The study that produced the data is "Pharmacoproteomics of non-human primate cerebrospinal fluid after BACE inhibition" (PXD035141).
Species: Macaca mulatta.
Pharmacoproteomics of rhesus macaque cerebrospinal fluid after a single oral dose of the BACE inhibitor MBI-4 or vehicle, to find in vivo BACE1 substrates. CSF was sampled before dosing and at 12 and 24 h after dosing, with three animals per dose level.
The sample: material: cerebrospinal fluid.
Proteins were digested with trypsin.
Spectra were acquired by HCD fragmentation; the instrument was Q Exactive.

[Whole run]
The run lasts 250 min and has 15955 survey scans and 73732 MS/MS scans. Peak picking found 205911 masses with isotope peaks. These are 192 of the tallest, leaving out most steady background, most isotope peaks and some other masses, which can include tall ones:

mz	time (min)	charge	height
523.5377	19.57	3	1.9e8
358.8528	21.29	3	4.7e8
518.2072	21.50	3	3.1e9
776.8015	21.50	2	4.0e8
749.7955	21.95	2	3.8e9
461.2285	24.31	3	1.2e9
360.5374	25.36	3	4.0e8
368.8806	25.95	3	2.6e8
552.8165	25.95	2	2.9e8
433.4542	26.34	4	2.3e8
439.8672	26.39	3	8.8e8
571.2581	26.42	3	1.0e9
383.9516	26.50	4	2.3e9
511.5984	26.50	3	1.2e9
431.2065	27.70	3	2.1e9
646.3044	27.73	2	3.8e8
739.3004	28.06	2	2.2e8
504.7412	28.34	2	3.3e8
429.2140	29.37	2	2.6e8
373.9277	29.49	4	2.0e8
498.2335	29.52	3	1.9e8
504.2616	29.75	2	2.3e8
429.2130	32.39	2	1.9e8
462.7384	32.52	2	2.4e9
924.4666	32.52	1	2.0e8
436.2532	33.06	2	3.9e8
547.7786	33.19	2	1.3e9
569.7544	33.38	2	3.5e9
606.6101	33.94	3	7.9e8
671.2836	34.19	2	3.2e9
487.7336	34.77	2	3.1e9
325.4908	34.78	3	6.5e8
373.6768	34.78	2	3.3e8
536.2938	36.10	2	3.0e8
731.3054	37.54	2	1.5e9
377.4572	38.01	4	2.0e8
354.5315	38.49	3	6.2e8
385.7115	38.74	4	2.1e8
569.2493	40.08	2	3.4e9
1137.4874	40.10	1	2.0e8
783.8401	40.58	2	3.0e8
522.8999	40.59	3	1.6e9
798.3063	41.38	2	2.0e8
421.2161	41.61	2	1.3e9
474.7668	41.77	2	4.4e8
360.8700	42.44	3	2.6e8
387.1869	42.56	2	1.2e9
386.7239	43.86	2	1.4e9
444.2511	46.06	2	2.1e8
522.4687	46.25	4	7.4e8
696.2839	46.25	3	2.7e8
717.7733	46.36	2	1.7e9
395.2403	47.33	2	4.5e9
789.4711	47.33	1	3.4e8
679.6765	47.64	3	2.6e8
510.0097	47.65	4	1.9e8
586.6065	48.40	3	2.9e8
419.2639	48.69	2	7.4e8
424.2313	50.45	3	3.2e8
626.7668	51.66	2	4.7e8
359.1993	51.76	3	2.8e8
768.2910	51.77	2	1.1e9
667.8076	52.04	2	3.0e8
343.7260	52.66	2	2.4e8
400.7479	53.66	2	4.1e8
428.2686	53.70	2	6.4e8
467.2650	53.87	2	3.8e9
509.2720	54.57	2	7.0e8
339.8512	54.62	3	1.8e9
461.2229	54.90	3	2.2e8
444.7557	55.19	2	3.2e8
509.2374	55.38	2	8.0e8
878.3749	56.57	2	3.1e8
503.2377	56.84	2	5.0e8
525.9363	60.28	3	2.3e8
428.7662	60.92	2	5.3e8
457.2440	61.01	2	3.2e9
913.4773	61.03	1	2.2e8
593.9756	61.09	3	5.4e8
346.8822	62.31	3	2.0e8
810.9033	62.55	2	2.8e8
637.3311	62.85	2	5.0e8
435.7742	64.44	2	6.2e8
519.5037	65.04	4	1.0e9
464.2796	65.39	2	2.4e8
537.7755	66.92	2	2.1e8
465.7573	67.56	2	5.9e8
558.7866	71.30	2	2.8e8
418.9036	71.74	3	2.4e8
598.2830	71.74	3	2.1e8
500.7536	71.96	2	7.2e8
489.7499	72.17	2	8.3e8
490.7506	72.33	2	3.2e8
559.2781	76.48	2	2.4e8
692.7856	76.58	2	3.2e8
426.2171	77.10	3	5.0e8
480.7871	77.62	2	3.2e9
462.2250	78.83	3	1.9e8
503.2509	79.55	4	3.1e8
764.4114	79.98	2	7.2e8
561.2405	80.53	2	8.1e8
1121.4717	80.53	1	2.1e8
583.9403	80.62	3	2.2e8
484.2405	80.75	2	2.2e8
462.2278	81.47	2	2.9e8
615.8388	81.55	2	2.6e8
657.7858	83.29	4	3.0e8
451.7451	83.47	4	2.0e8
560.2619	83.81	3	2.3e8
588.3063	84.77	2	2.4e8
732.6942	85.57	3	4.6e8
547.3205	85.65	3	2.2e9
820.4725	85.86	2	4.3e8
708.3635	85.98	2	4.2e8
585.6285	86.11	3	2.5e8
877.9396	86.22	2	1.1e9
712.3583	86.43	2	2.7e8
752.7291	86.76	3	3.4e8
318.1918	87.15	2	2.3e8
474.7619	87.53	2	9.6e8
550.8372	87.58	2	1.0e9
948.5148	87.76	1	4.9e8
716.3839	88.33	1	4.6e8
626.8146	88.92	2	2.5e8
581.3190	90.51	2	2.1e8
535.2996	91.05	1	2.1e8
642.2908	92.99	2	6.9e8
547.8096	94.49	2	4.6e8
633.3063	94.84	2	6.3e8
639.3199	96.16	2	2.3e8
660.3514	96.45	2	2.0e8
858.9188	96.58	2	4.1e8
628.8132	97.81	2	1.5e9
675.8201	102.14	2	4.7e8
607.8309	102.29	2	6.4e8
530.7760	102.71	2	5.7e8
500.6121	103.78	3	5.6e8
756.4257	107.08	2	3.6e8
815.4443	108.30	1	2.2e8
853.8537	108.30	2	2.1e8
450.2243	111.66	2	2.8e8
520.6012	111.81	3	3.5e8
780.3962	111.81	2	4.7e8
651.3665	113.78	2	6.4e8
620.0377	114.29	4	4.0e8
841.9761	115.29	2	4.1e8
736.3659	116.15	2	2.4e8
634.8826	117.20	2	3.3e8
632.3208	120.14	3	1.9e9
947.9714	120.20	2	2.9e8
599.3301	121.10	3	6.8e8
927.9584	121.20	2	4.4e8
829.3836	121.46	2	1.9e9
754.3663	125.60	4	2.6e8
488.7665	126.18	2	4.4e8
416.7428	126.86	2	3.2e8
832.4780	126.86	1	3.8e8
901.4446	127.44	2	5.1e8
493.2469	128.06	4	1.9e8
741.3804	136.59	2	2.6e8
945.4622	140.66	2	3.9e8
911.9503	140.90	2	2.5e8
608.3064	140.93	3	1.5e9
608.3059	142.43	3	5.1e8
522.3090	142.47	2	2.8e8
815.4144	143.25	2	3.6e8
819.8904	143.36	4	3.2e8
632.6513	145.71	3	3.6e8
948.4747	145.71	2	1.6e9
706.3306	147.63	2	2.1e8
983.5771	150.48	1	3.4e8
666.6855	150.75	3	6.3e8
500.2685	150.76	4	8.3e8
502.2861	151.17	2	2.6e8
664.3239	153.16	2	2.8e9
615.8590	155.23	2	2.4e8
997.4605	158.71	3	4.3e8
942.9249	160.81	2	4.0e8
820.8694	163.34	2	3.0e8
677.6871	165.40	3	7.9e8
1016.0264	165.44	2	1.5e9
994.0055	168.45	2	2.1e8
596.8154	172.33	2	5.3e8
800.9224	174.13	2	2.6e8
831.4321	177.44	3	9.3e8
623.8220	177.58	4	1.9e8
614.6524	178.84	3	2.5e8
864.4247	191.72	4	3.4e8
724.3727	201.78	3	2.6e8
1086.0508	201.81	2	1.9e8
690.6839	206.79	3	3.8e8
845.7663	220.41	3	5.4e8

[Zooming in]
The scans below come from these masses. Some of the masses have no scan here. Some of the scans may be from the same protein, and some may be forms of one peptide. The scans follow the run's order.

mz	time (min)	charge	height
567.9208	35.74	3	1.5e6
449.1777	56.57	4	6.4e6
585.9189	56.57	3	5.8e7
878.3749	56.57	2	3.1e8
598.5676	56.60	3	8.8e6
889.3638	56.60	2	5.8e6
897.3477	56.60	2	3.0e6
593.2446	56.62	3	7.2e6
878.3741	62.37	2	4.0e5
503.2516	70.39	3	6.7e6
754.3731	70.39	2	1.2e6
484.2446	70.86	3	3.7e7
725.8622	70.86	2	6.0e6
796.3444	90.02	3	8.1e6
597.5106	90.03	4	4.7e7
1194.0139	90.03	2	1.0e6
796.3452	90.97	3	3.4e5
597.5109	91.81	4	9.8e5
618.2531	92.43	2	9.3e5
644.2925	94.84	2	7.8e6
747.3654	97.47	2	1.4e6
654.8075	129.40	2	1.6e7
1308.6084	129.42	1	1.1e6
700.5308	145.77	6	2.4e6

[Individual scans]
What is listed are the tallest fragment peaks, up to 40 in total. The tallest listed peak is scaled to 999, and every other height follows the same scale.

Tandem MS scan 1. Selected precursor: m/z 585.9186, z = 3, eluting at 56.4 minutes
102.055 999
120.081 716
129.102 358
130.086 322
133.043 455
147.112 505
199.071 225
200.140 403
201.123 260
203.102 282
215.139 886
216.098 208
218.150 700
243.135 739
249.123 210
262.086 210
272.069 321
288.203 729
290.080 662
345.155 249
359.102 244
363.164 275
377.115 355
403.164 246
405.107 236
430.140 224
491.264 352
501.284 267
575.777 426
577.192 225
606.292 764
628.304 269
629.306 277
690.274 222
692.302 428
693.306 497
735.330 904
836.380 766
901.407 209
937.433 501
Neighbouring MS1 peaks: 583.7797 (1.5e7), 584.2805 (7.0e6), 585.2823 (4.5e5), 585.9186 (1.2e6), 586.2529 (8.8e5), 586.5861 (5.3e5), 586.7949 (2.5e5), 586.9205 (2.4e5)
Peak labels: 147.112 -> y1, 218.150 -> y2, 491.264 -> y4, 606.292 -> y5, 735.330 -> y6, 836.380 -> y7, 937.433 -> y8, 243.135 -> b2, 403.164 -> b3, 690.274 -> b6, 129.102 -> y1-H2O, 130.086 -> y1-NH3, 200.140 -> y2-H2O, 201.123 -> y2-NH3, 215.139 -> a2, 203.102 -> int TT, 262.086 -> int EC(+57.02)-CO, 272.069 -> int EC(+57.02)-H2O, 290.080 -> int EC(+57.02), 359.102 -> int C(+57.02)ES-H2O, 377.115 -> int C(+57.02)ES, 405.107 -> int EDC(+57.02), 102.055 -> immonium E, 133.043 -> immonium C(cam)
Possible identities:
#1 IEC(+57.02)ESAETTEDC(+57.02)IAK (firm, 99%)
From: Serotransferrin (TF, F7DHR8)

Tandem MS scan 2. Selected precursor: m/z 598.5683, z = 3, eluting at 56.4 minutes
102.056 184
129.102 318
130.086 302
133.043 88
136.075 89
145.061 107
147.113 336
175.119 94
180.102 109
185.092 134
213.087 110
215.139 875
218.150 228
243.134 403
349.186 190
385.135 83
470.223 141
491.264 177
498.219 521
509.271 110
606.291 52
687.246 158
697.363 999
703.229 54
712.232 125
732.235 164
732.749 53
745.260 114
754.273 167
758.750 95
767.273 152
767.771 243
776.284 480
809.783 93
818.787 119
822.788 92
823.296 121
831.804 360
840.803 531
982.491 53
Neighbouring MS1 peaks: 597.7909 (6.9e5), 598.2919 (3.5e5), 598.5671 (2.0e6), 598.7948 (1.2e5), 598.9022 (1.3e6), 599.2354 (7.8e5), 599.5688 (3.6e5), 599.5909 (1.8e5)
Peak labels: 147.113 -> y1, 218.150 -> y2, 491.264 -> y4, 606.291 -> y5, 776.284 -> y13^2, 840.803 -> y14^2, 243.134 -> b2, 129.102 -> y1-H2O, 130.086 -> y1-NH3, 767.273 -> y13-H2O^2, 767.771 -> y13-NH3^2, 831.804 -> y14-H2O^2, 215.139 -> a2, 102.056 -> immonium E, 133.043 -> immonium C(cam)
Possible identities:
#1 IEC(+57.02)ESAETTEDC(+57.02)IAK + a calcium ion in place of two protons (+37.947 Da) (site open) (tentative, 40%)
From: Serotransferrin (TF, F7DHR8), if the peptide is right

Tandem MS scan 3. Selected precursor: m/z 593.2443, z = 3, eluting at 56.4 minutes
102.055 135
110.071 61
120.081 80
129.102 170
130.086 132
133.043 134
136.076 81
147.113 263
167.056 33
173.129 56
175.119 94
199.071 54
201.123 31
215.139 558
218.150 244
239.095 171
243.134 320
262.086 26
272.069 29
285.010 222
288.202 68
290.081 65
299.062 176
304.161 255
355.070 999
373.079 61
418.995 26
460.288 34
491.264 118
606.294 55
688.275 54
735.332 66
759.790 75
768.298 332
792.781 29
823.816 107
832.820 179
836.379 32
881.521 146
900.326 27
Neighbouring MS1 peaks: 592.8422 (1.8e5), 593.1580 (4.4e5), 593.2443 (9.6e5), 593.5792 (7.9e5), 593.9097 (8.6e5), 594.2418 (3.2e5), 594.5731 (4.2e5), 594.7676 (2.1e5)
Relative to scan 1, this peptide measures about 21.98 Da heavier. The peaks in common include scan 1's b2, y1, y2, y4, y5, y6 and y7.
Peak labels: 147.113 -> y1, 218.150 -> y2, 491.264 -> y4, 606.294 -> y5, 735.332 -> y6, 836.379 -> y7, 768.298 -> y13^2, 832.820 -> y14^2, 243.134 -> b2, 129.102 -> y1-H2O, 130.086 -> y1-NH3, 201.123 -> y2-NH3, 759.790 -> y13-NH3^2, 823.816 -> y14-H2O^2, 215.139 -> a2, 262.086 -> int EC(+57.02)-CO, 272.069 -> int EC(+57.02)-H2O, 290.081 -> int EC(+57.02), 102.055 -> immonium E, 133.043 -> immonium C(cam)
Possible identities:
#1 IEC(+57.02)ESAETTEDC(+57.02)IAK, carrying a sodium ion in place of a proton (+21.982 Da) at an undetermined site (good, 90%)
From: Serotransferrin (TF, F7DHR8)

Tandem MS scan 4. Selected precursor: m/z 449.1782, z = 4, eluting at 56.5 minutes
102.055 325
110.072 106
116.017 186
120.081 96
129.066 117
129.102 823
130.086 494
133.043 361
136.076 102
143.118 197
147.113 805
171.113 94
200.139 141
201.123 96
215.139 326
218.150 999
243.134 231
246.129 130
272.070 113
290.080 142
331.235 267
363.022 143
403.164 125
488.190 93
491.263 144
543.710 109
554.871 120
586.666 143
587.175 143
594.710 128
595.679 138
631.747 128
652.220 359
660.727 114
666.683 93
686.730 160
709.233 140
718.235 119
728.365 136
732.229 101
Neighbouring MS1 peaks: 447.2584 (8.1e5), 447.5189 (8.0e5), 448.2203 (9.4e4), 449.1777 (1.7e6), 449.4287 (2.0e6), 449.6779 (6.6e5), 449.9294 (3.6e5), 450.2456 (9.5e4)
Relative to scan 1, the neutral mass is about 37.95 Da heavier. The peaks in common include scan 1's b2, b3, y1, y2 and y4.
Peak labels: 147.113 -> y1, 218.150 -> y2, 331.235 -> y3, 491.263 -> y4, 631.747 -> y11^2, 243.134 -> b2, 403.164 -> b3, 129.102 -> y1-H2O, 130.086 -> y1-NH3, 200.139 -> y2-H2O, 201.123 -> y2-NH3, 543.710 -> y9-H2O^2, 215.139 -> a2, 272.070 -> int EC(+57.02)-H2O, 290.080 -> int EC(+57.02), 102.055 -> immonium E, 133.043 -> immonium C(cam)
Possible identities:
#1 IEC(+57.02)ESAETTEDC(+57.02)IAK and a calcium ion in place of two protons (+37.947 Da), position not fixed by the fragments (good, 90%)
From: Serotransferrin (TF, F7DHR8)

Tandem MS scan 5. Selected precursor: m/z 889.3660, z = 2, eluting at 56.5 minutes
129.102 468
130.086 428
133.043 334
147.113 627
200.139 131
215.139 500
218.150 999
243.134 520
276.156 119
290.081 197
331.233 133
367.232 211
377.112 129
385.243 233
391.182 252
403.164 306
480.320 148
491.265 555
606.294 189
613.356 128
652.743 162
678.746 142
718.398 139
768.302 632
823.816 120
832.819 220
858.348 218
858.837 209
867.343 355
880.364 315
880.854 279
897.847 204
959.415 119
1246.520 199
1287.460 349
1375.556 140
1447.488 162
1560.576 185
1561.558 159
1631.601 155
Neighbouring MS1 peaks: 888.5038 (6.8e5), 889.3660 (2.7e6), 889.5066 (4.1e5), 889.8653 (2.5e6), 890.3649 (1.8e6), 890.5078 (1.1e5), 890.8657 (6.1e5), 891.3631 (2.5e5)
The same neutral mass as scan 3, in a different charge state and at about the same time. A modification may sit on another residue here, which would move the fragments between the two sites. Shared peaks include scan 3's b2, y1, y2, y4, y5, y13^2 and y14^2.
Peak labels: 147.113 -> y1, 218.150 -> y2, 331.233 -> y3, 491.265 -> y4, 606.294 -> y5, 858.348 -> y7, 959.415 -> y8, 1246.520 -> y11, 1375.556 -> y12, 768.302 -> y13^2, 832.819 -> y14^2, 243.134 -> b2, 403.164 -> b3, 1287.460 -> b11, 1447.488 -> b12, 1560.576 -> b13, 1631.601 -> b14, 129.102 -> y1-H2O, 130.086 -> y1-NH3, 200.139 -> y2-H2O, 823.816 -> y14-H2O^2, 215.139 -> a2, 880.364 -> precursor-H2O^2, 880.854 -> precursor-NH3^2, 290.081 -> int EC(+57.02), 377.112 -> int C(+57.02)ES, 133.043 -> immonium C(cam)
Possible identities:
#1 IEC(+57.02)ESAETTEDC(+57.02)IAK, carrying a sodium ion in place of a proton (+21.982 Da) at an undetermined site (good, 90%)
From: Serotransferrin (TF, F7DHR8)

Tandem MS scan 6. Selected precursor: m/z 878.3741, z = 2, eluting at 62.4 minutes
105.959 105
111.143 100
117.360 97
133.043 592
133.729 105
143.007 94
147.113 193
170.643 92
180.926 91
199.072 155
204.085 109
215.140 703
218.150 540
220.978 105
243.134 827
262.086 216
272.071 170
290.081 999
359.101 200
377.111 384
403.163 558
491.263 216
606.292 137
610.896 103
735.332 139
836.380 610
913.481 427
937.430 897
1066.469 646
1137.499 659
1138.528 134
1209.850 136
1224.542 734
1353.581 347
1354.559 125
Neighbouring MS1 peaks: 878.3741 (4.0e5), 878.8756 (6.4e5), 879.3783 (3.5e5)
The same neutral mass as scan 1, in a different charge state, but 6 min later. Recurring here: scan 1's b3, y1, y2, y4, y5, y6, y7 and y8.
Peak labels: 147.113 -> y1, 218.150 -> y2, 491.263 -> y4, 606.292 -> y5, 735.332 -> y6, 836.380 -> y7, 937.430 -> y8, 1066.469 -> y9, 1137.499 -> y10, 1224.542 -> y11, 1353.581 -> y12, 243.134 -> b2, 403.163 -> b3, 215.140 -> a2, 262.086 -> int EC(+57.02)-CO, 272.071 -> int EC(+57.02)-H2O, 290.081 -> int EC(+57.02), 359.101 -> int C(+57.02)ES-H2O, 377.111 -> int C(+57.02)ES, 133.043 -> immonium C(cam)
Possible identities:
#1 IEC(+57.02)ESAETTEDC(+57.02)IAK (firm, 99%)
From: Serotransferrin (TF, F7DHR8)

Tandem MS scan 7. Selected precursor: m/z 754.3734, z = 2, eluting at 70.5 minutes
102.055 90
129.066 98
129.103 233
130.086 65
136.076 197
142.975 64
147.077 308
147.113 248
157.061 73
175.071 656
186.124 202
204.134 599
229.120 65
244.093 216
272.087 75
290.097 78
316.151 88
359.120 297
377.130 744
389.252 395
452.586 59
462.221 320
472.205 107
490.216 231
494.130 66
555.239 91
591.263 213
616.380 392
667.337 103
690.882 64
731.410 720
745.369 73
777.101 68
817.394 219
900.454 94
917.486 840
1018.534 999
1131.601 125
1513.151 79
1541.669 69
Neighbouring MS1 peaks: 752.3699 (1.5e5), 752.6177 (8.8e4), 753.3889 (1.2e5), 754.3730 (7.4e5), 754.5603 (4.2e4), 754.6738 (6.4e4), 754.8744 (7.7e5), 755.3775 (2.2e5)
Peak labels: 147.113 -> y1, 204.134 -> y2, 389.252 -> y3, 616.380 -> y5, 731.410 -> y6, 917.486 -> y7, 1018.534 -> y8, 667.337 -> y11^2, 175.071 -> b2, 377.130 -> b4, 490.216 -> b5, 591.263 -> b6, 129.103 -> y1-H2O, 130.086 -> y1-NH3, 186.124 -> y2-H2O, 900.454 -> y7-NH3, 157.061 -> b2-H2O, 244.093 -> b3-H2O, 359.120 -> b4-H2O, 472.205 -> b5-H2O, 147.077 -> a2, 462.221 -> a5, 745.369 -> precursor-H2O^2, 229.120 -> int DL, 272.087 -> int SSD-H2O, 290.097 -> int SSD, 316.151 -> int SDL
Possible identities:
#1 SSSDLTWDNLK(+57.02)GK (good, 90%)
From: Serotransferrin (TF, F7DHR8)

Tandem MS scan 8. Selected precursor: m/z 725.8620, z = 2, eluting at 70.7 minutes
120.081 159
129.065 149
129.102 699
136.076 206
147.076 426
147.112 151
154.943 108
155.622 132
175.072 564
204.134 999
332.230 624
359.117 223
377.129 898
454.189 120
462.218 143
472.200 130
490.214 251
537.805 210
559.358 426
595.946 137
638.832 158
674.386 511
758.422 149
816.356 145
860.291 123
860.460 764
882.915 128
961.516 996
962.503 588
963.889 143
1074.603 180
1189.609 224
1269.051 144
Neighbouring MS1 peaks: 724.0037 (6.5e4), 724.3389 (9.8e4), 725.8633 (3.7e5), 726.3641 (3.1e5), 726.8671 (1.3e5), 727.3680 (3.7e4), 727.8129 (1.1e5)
Relative to scan 7, the neutral mass is about 57.02 Da lighter. The peaks in common include scan 7's b2, b4, b5, y1 and y2. Shifted by that mass: that scan's y3 to 332.230, y5 to 559.358, y6 to 674.386, y7 to 860.460, y8 to 961.516.
Peak labels: 147.112 -> y1, 204.134 -> y2, 332.230 -> y3, 559.358 -> y5, 674.386 -> y6, 860.460 -> y7, 961.516 -> y8, 1074.603 -> y9, 537.805 -> y9^2, 1189.609 -> y10, 638.832 -> y11^2, 175.072 -> b2, 377.129 -> b4, 490.214 -> b5, 129.102 -> y1-H2O, 359.117 -> b4-H2O, 472.200 -> b5-H2O, 147.076 -> a2, 462.218 -> a5
Possible identities:
#1 SSSDLTWDNLKGK (firm, 99%)
From: Serotransferrin (TF, F7DHR8)

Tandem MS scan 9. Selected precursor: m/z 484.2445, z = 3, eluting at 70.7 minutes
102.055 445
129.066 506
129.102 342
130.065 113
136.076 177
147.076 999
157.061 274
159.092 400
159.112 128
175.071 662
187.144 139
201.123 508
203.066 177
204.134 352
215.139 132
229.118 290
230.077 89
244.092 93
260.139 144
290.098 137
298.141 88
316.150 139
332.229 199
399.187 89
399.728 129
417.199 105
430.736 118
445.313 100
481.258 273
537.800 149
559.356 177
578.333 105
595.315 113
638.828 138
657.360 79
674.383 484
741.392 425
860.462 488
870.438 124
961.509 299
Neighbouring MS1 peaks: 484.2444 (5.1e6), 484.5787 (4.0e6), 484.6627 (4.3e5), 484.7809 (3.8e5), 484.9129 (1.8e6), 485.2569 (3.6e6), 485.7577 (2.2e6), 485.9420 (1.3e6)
The same neutral mass as scan 8, in a different charge state and at about the same time. The peaks in common include that scan's y2, y3, y5, y6, y7, y8, y9^2 and y11^2.
Peak labels: 204.134 -> y2, 332.229 -> y3, 445.313 -> y4, 559.356 -> y5, 674.383 -> y6, 860.462 -> y7, 430.736 -> y7^2, 961.509 -> y8, 481.258 -> y8^2, 537.800 -> y9^2, 595.315 -> y10^2, 638.828 -> y11^2, 175.071 -> b2, 129.102 -> y1-H2O, 657.360 -> y6-NH3, 157.061 -> b2-H2O, 244.092 -> b3-H2O, 147.076 -> a2, 187.144 -> int LT-CO, 201.123 -> int DL-CO, 203.066 -> int SD, 215.139 -> int LT, 229.118 -> int DL, 230.077 -> int DN, 290.098 -> int SSD, 298.141 -> int SDL-H2O, 316.150 -> int SDL, 417.199 -> int SDLT, 159.092 -> immonium W
Possible identities:
#1 SSSDLTWDNLKGK (firm, 99%)
From: Serotransferrin (TF, F7DHR8)

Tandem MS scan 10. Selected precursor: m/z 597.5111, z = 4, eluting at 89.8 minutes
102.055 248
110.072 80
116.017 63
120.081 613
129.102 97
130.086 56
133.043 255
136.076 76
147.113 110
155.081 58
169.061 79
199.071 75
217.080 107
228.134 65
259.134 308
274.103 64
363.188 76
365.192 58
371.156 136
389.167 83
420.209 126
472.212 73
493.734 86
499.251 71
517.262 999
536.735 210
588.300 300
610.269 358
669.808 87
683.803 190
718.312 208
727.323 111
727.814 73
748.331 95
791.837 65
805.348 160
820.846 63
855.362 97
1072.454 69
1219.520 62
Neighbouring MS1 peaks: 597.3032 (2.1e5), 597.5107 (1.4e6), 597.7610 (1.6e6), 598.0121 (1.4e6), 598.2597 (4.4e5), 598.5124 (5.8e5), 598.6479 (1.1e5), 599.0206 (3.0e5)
Peak labels: 147.113 -> y1, 363.188 -> y3, 420.209 -> y4, 517.262 -> y5, 259.134 -> y5^2, 588.300 -> y6, 748.331 -> y7, 805.348 -> y8, 228.134 -> b2, 365.192 -> b3, 472.212 -> b7^2, 1072.454 -> b8, 536.735 -> b8^2, 1219.520 -> b9, 610.269 -> b9^2, 683.803 -> b10^2, 727.323 -> b11^2, 791.837 -> b12^2, 129.102 -> y1-H2O, 130.086 -> y1-NH3, 499.251 -> y5-H2O, 718.312 -> b11-H2O^2, 155.081 -> int PG, 199.071 -> int SE-H2O, 217.080 -> int SE, 274.103 -> int SEG, 371.156 -> int PGSE, 102.055 -> immonium E, 110.072 -> immonium H, 120.081 -> immonium F, 133.043 -> immonium C(cam)
Possible identities:
#1 INHC(+57.02)RFDEFFSEGC(+57.02)APGSEK (firm, 99%)
From: Serotransferrin (TF, F7DHR8)

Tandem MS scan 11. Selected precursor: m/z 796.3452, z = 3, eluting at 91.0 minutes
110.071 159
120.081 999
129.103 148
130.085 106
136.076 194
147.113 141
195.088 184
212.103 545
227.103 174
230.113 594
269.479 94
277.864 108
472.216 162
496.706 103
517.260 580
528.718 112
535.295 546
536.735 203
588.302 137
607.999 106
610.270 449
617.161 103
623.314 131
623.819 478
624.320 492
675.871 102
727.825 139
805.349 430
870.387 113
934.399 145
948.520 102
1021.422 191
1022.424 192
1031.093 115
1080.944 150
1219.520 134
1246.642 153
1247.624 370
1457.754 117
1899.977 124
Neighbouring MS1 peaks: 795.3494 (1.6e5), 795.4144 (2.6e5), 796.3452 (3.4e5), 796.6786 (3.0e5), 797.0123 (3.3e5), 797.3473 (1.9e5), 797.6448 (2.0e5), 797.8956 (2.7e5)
The same neutral mass as scan 10, in a different charge state. Shared peaks include that scan's b7^2, b8^2, b9, b9^2, y1, y5, y6 and y8.
Peak labels: 147.113 -> y1, 517.260 -> y5, 588.302 -> y6, 805.349 -> y8, 934.399 -> y9, 1021.422 -> y10, 472.216 -> b7^2, 536.735 -> b8^2, 1219.520 -> b9, 610.270 -> b9^2, 129.103 -> y1-H2O, 130.085 -> y1-NH3, 110.071 -> immonium H, 120.081 -> immonium F, 1022.424 -> y10+i
Possible identities:
#1 INHC(+57.02)RFDEFFSEGC(+57.02)APGSEK (good, 90%)
From: Serotransferrin (TF, F7DHR8)

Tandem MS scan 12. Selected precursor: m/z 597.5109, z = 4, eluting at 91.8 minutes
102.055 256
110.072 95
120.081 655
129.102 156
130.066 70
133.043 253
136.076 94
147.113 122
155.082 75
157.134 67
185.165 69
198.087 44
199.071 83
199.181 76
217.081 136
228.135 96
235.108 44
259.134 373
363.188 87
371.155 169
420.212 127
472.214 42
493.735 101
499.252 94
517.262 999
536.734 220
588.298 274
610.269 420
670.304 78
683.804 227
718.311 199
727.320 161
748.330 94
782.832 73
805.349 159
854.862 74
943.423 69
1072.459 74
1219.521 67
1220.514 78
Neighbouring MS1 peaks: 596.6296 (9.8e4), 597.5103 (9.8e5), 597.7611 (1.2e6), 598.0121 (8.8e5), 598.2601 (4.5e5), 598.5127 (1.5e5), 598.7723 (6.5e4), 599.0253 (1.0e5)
Same neutral mass as scan 11, at another charge. Shared peaks include that scan's b7^2, b8^2, b9, b9^2, y1, y5, y6 and y8.
Peak labels: 147.113 -> y1, 363.188 -> y3, 420.212 -> y4, 517.262 -> y5, 259.134 -> y5^2, 588.298 -> y6, 748.330 -> y7, 805.349 -> y8, 228.135 -> b2, 943.423 -> b7, 472.214 -> b7^2, 1072.459 -> b8, 536.734 -> b8^2, 1219.521 -> b9, 610.269 -> b9^2, 683.804 -> b10^2, 727.320 -> b11^2, 129.102 -> y1-H2O, 130.066 -> y2-NH3^2, 499.252 -> y5-H2O, 718.311 -> b11-H2O^2, 782.832 -> b12-H2O^2, 155.082 -> int PG, 199.071 -> int SE-H2O, 217.081 -> int SE, 235.108 -> int FS, 371.155 -> int PGSE, 102.055 -> immonium E, 110.072 -> immonium H, 120.081 -> immonium F, 133.043 -> immonium C(cam), 1220.514 -> b9+i
Possible identities:
#1 INHC(+57.02)RFDEFFSEGC(+57.02)APGSEK (firm, 99%)
From: Serotransferrin (TF, F7DHR8)

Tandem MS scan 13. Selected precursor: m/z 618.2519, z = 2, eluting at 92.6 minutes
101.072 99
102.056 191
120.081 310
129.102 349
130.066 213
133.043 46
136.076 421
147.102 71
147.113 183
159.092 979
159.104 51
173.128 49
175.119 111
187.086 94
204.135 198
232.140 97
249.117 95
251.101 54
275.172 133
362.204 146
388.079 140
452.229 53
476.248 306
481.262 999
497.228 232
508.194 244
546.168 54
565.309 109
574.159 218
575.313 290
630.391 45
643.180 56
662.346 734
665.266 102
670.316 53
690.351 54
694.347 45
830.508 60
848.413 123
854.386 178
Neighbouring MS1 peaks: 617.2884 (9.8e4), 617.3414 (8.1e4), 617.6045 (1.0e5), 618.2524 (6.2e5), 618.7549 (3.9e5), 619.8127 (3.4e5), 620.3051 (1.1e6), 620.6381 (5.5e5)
Peak labels: 147.113 -> y1, 204.135 -> y2, 275.172 -> y3, 362.204 -> y4, 476.248 -> y5, 575.313 -> y6, 662.346 -> y7, 388.079 -> b3, 574.159 -> b4, 129.102 -> y1-H2O, 643.180 -> b5-H2O, 546.168 -> a4, 102.056 -> immonium E, 159.092 -> immonium W
Possible identities:
#1 C(+39.99)DEWSVNSAGK (fair, 70%)
From: Serotransferrin (TF, F7DHR8), if the peptide is right

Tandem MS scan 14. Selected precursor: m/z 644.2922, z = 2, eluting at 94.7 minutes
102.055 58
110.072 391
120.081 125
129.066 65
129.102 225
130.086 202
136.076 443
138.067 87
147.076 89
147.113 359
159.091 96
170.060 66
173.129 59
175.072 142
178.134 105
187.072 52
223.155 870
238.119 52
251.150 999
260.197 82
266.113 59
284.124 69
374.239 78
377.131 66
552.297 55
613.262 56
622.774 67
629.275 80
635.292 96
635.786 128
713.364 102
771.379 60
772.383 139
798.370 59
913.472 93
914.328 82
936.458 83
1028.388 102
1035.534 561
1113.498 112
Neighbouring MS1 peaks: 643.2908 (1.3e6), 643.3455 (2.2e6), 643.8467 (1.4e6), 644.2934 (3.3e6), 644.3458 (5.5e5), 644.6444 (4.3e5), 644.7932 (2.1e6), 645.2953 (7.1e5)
Against scan 8, this peptide measures about 163.14 Da lighter. Shared peaks include scan 8's b2, b4 and y1. Shifted by that mass: that scan's y8 to 798.370 (y6 here).
Peak labels: 147.113 -> y1, 260.197 -> y2, 374.239 -> y3, 798.370 -> y6, 1113.498 -> y9, 175.072 -> b2, 377.131 -> b4, 1028.388 -> b9, 129.102 -> y1-H2O, 130.086 -> y1-NH3, 147.076 -> a2, 635.292 -> precursor-H2O^2, 635.786 -> precursor-NH3^2, 159.091 -> immonium W
Possible identities:
#1 SSSDLTWDNLK with a sodium ion in place of a proton (+21.982 Da); the site is not settled (good, 90%)
From: Serotransferrin (TF, F7DHR8)

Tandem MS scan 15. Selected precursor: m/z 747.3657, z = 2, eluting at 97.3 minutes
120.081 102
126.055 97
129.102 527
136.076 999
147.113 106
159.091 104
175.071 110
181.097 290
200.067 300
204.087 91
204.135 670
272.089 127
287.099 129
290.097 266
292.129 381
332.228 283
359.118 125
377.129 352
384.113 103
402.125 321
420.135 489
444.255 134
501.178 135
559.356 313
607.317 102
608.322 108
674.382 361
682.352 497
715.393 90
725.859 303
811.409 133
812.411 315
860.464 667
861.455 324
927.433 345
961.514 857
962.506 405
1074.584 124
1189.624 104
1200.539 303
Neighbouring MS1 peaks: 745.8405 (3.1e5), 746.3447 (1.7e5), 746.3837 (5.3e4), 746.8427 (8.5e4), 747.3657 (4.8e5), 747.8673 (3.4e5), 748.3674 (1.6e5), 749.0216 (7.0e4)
Compared with scan 9, the neutral mass is about 43.01 Da heavier. Recurring here: scan 9's y2, y3, y5, y6, y7 and y8.
Peak labels: 147.113 -> y1, 204.135 -> y2, 332.228 -> y3, 559.356 -> y5, 674.382 -> y6, 860.464 -> y7, 961.514 -> y8, 1074.584 -> y9, 1189.624 -> y10, 682.352 -> y12^2, 420.135 -> b4, 129.102 -> y1-H2O, 200.067 -> b2-H2O, 287.099 -> b3-H2O, 402.125 -> b4-H2O, 175.071 -> int SS, 272.089 -> int SSD-H2O, 290.097 -> int SSD, 159.091 -> immonium W
Possible identities:
#1 (+43.01)-SSSDLTWDNLKGK (good, 90%)
From: Serotransferrin (TF, F7DHR8)

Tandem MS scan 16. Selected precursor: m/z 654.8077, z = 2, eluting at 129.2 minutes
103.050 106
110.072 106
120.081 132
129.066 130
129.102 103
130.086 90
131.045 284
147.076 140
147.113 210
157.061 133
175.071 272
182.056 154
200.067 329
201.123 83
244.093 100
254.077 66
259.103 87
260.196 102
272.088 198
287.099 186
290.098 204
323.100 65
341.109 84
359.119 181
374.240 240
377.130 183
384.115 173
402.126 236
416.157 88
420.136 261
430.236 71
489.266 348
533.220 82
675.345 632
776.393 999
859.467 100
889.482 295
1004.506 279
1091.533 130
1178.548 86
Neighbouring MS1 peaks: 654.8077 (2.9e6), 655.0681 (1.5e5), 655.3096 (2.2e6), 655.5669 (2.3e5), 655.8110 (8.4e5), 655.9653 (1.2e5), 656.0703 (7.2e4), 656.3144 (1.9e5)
Compared with scan 15, the neutral mass is about 185.12 Da lighter. Recurring here: that scan's b4 and y1. Moved by the same mass: that scan's y5 to 374.240 (y3 here), y6 to 489.266 (y4 here), y7 to 675.345 (y5 here), y8 to 776.393 (y6 here), y9 to 889.482 (y7 here).
Peak labels: 147.113 -> y1, 260.196 -> y2, 374.240 -> y3, 489.266 -> y4, 675.345 -> y5, 776.393 -> y6, 889.482 -> y7, 1004.506 -> y8, 1091.533 -> y9, 131.045 -> b1, 420.136 -> b4, 533.220 -> b5, 129.102 -> y1-H2O, 130.086 -> y1-NH3, 200.067 -> b2-H2O, 287.099 -> b3-H2O, 402.126 -> b4-H2O, 103.050 -> a1, 147.076 -> int SS-CO, 157.061 -> int SS-H2O, 175.071 -> int SS, 272.088 -> int SSD-H2O, 290.098 -> int SSD, 416.157 -> int WDN
Possible identities:
#1 (+43.01)-SSSDLTWDNLK (good, 90%)
From: Serotransferrin (TF, F7DHR8)

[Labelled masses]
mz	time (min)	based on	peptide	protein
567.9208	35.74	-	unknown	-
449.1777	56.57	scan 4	IEC(+57.02)ESAETTEDC(+57.02)IAK, carrying a calcium ion in place of two protons (+37.947 Da) at an undetermined site	Serotransferrin (F7DHR8)
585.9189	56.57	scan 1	IEC(+57.02)ESAETTEDC(+57.02)IAK	Serotransferrin (F7DHR8)
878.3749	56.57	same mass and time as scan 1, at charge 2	IEC(+57.02)ESAETTEDC(+57.02)IAK	Serotransferrin (F7DHR8)
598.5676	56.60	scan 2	IEC(+57.02)ESAETTEDC(+57.02)IAK plus a calcium ion in place of two protons (+37.947 Da), site not determined (only a guess)	Serotransferrin (F7DHR8), if the peptide is right
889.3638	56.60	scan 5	IEC(+57.02)ESAETTEDC(+57.02)IAK, carrying a sodium ion in place of a proton (+21.982 Da) at an undetermined site	Serotransferrin (F7DHR8)
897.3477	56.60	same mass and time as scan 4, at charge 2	IEC(+57.02)ESAETTEDC(+57.02)IAK and a calcium ion in place of two protons (+37.947 Da), position not fixed by the fragments	Serotransferrin (F7DHR8)
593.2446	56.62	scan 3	IEC(+57.02)ESAETTEDC(+57.02)IAK + a sodium ion in place of a proton (+21.982 Da) (site open)	Serotransferrin (F7DHR8)
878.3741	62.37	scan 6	IEC(+57.02)ESAETTEDC(+57.02)IAK	Serotransferrin (F7DHR8)
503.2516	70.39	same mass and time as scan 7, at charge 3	SSSDLTWDNLK(+57.02)GK	Serotransferrin (F7DHR8)
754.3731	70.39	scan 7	SSSDLTWDNLK(+57.02)GK	Serotransferrin (F7DHR8)
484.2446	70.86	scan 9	SSSDLTWDNLKGK	Serotransferrin (F7DHR8)
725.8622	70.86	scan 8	SSSDLTWDNLKGK	Serotransferrin (F7DHR8)
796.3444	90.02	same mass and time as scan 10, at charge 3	INHC(+57.02)RFDEFFSEGC(+57.02)APGSEK	Serotransferrin (F7DHR8)
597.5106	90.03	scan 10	INHC(+57.02)RFDEFFSEGC(+57.02)APGSEK	Serotransferrin (F7DHR8)
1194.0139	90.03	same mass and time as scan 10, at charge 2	INHC(+57.02)RFDEFFSEGC(+57.02)APGSEK	Serotransferrin (F7DHR8)
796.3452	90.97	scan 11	INHC(+57.02)RFDEFFSEGC(+57.02)APGSEK	Serotransferrin (F7DHR8)
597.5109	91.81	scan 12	INHC(+57.02)RFDEFFSEGC(+57.02)APGSEK	Serotransferrin (F7DHR8)
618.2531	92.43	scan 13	C(+39.99)DEWSVNSAGK (uncertain)	Serotransferrin (F7DHR8), if the peptide is right
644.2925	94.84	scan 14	SSSDLTWDNLK with a sodium ion in place of a proton (+21.982 Da); the site is not settled	Serotransferrin (F7DHR8)
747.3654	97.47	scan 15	(+43.01)-SSSDLTWDNLKGK	Serotransferrin (F7DHR8)
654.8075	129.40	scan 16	(+43.01)-SSSDLTWDNLK	Serotransferrin (F7DHR8)
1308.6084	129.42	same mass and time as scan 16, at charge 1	(+43.01)-SSSDLTWDNLK	Serotransferrin (F7DHR8)
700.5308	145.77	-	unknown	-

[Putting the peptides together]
- Scans 1, 3, 4, 5, 6, 7, 8, 9, 10, 11, 12, 14, 15 and 16: 4 peptides of Serotransferrin (TF, F7DHR8). These scans cover residues 385-399, 454-466 and 490-509 of its 698 residues. Scans 2 and 13 may belong here too.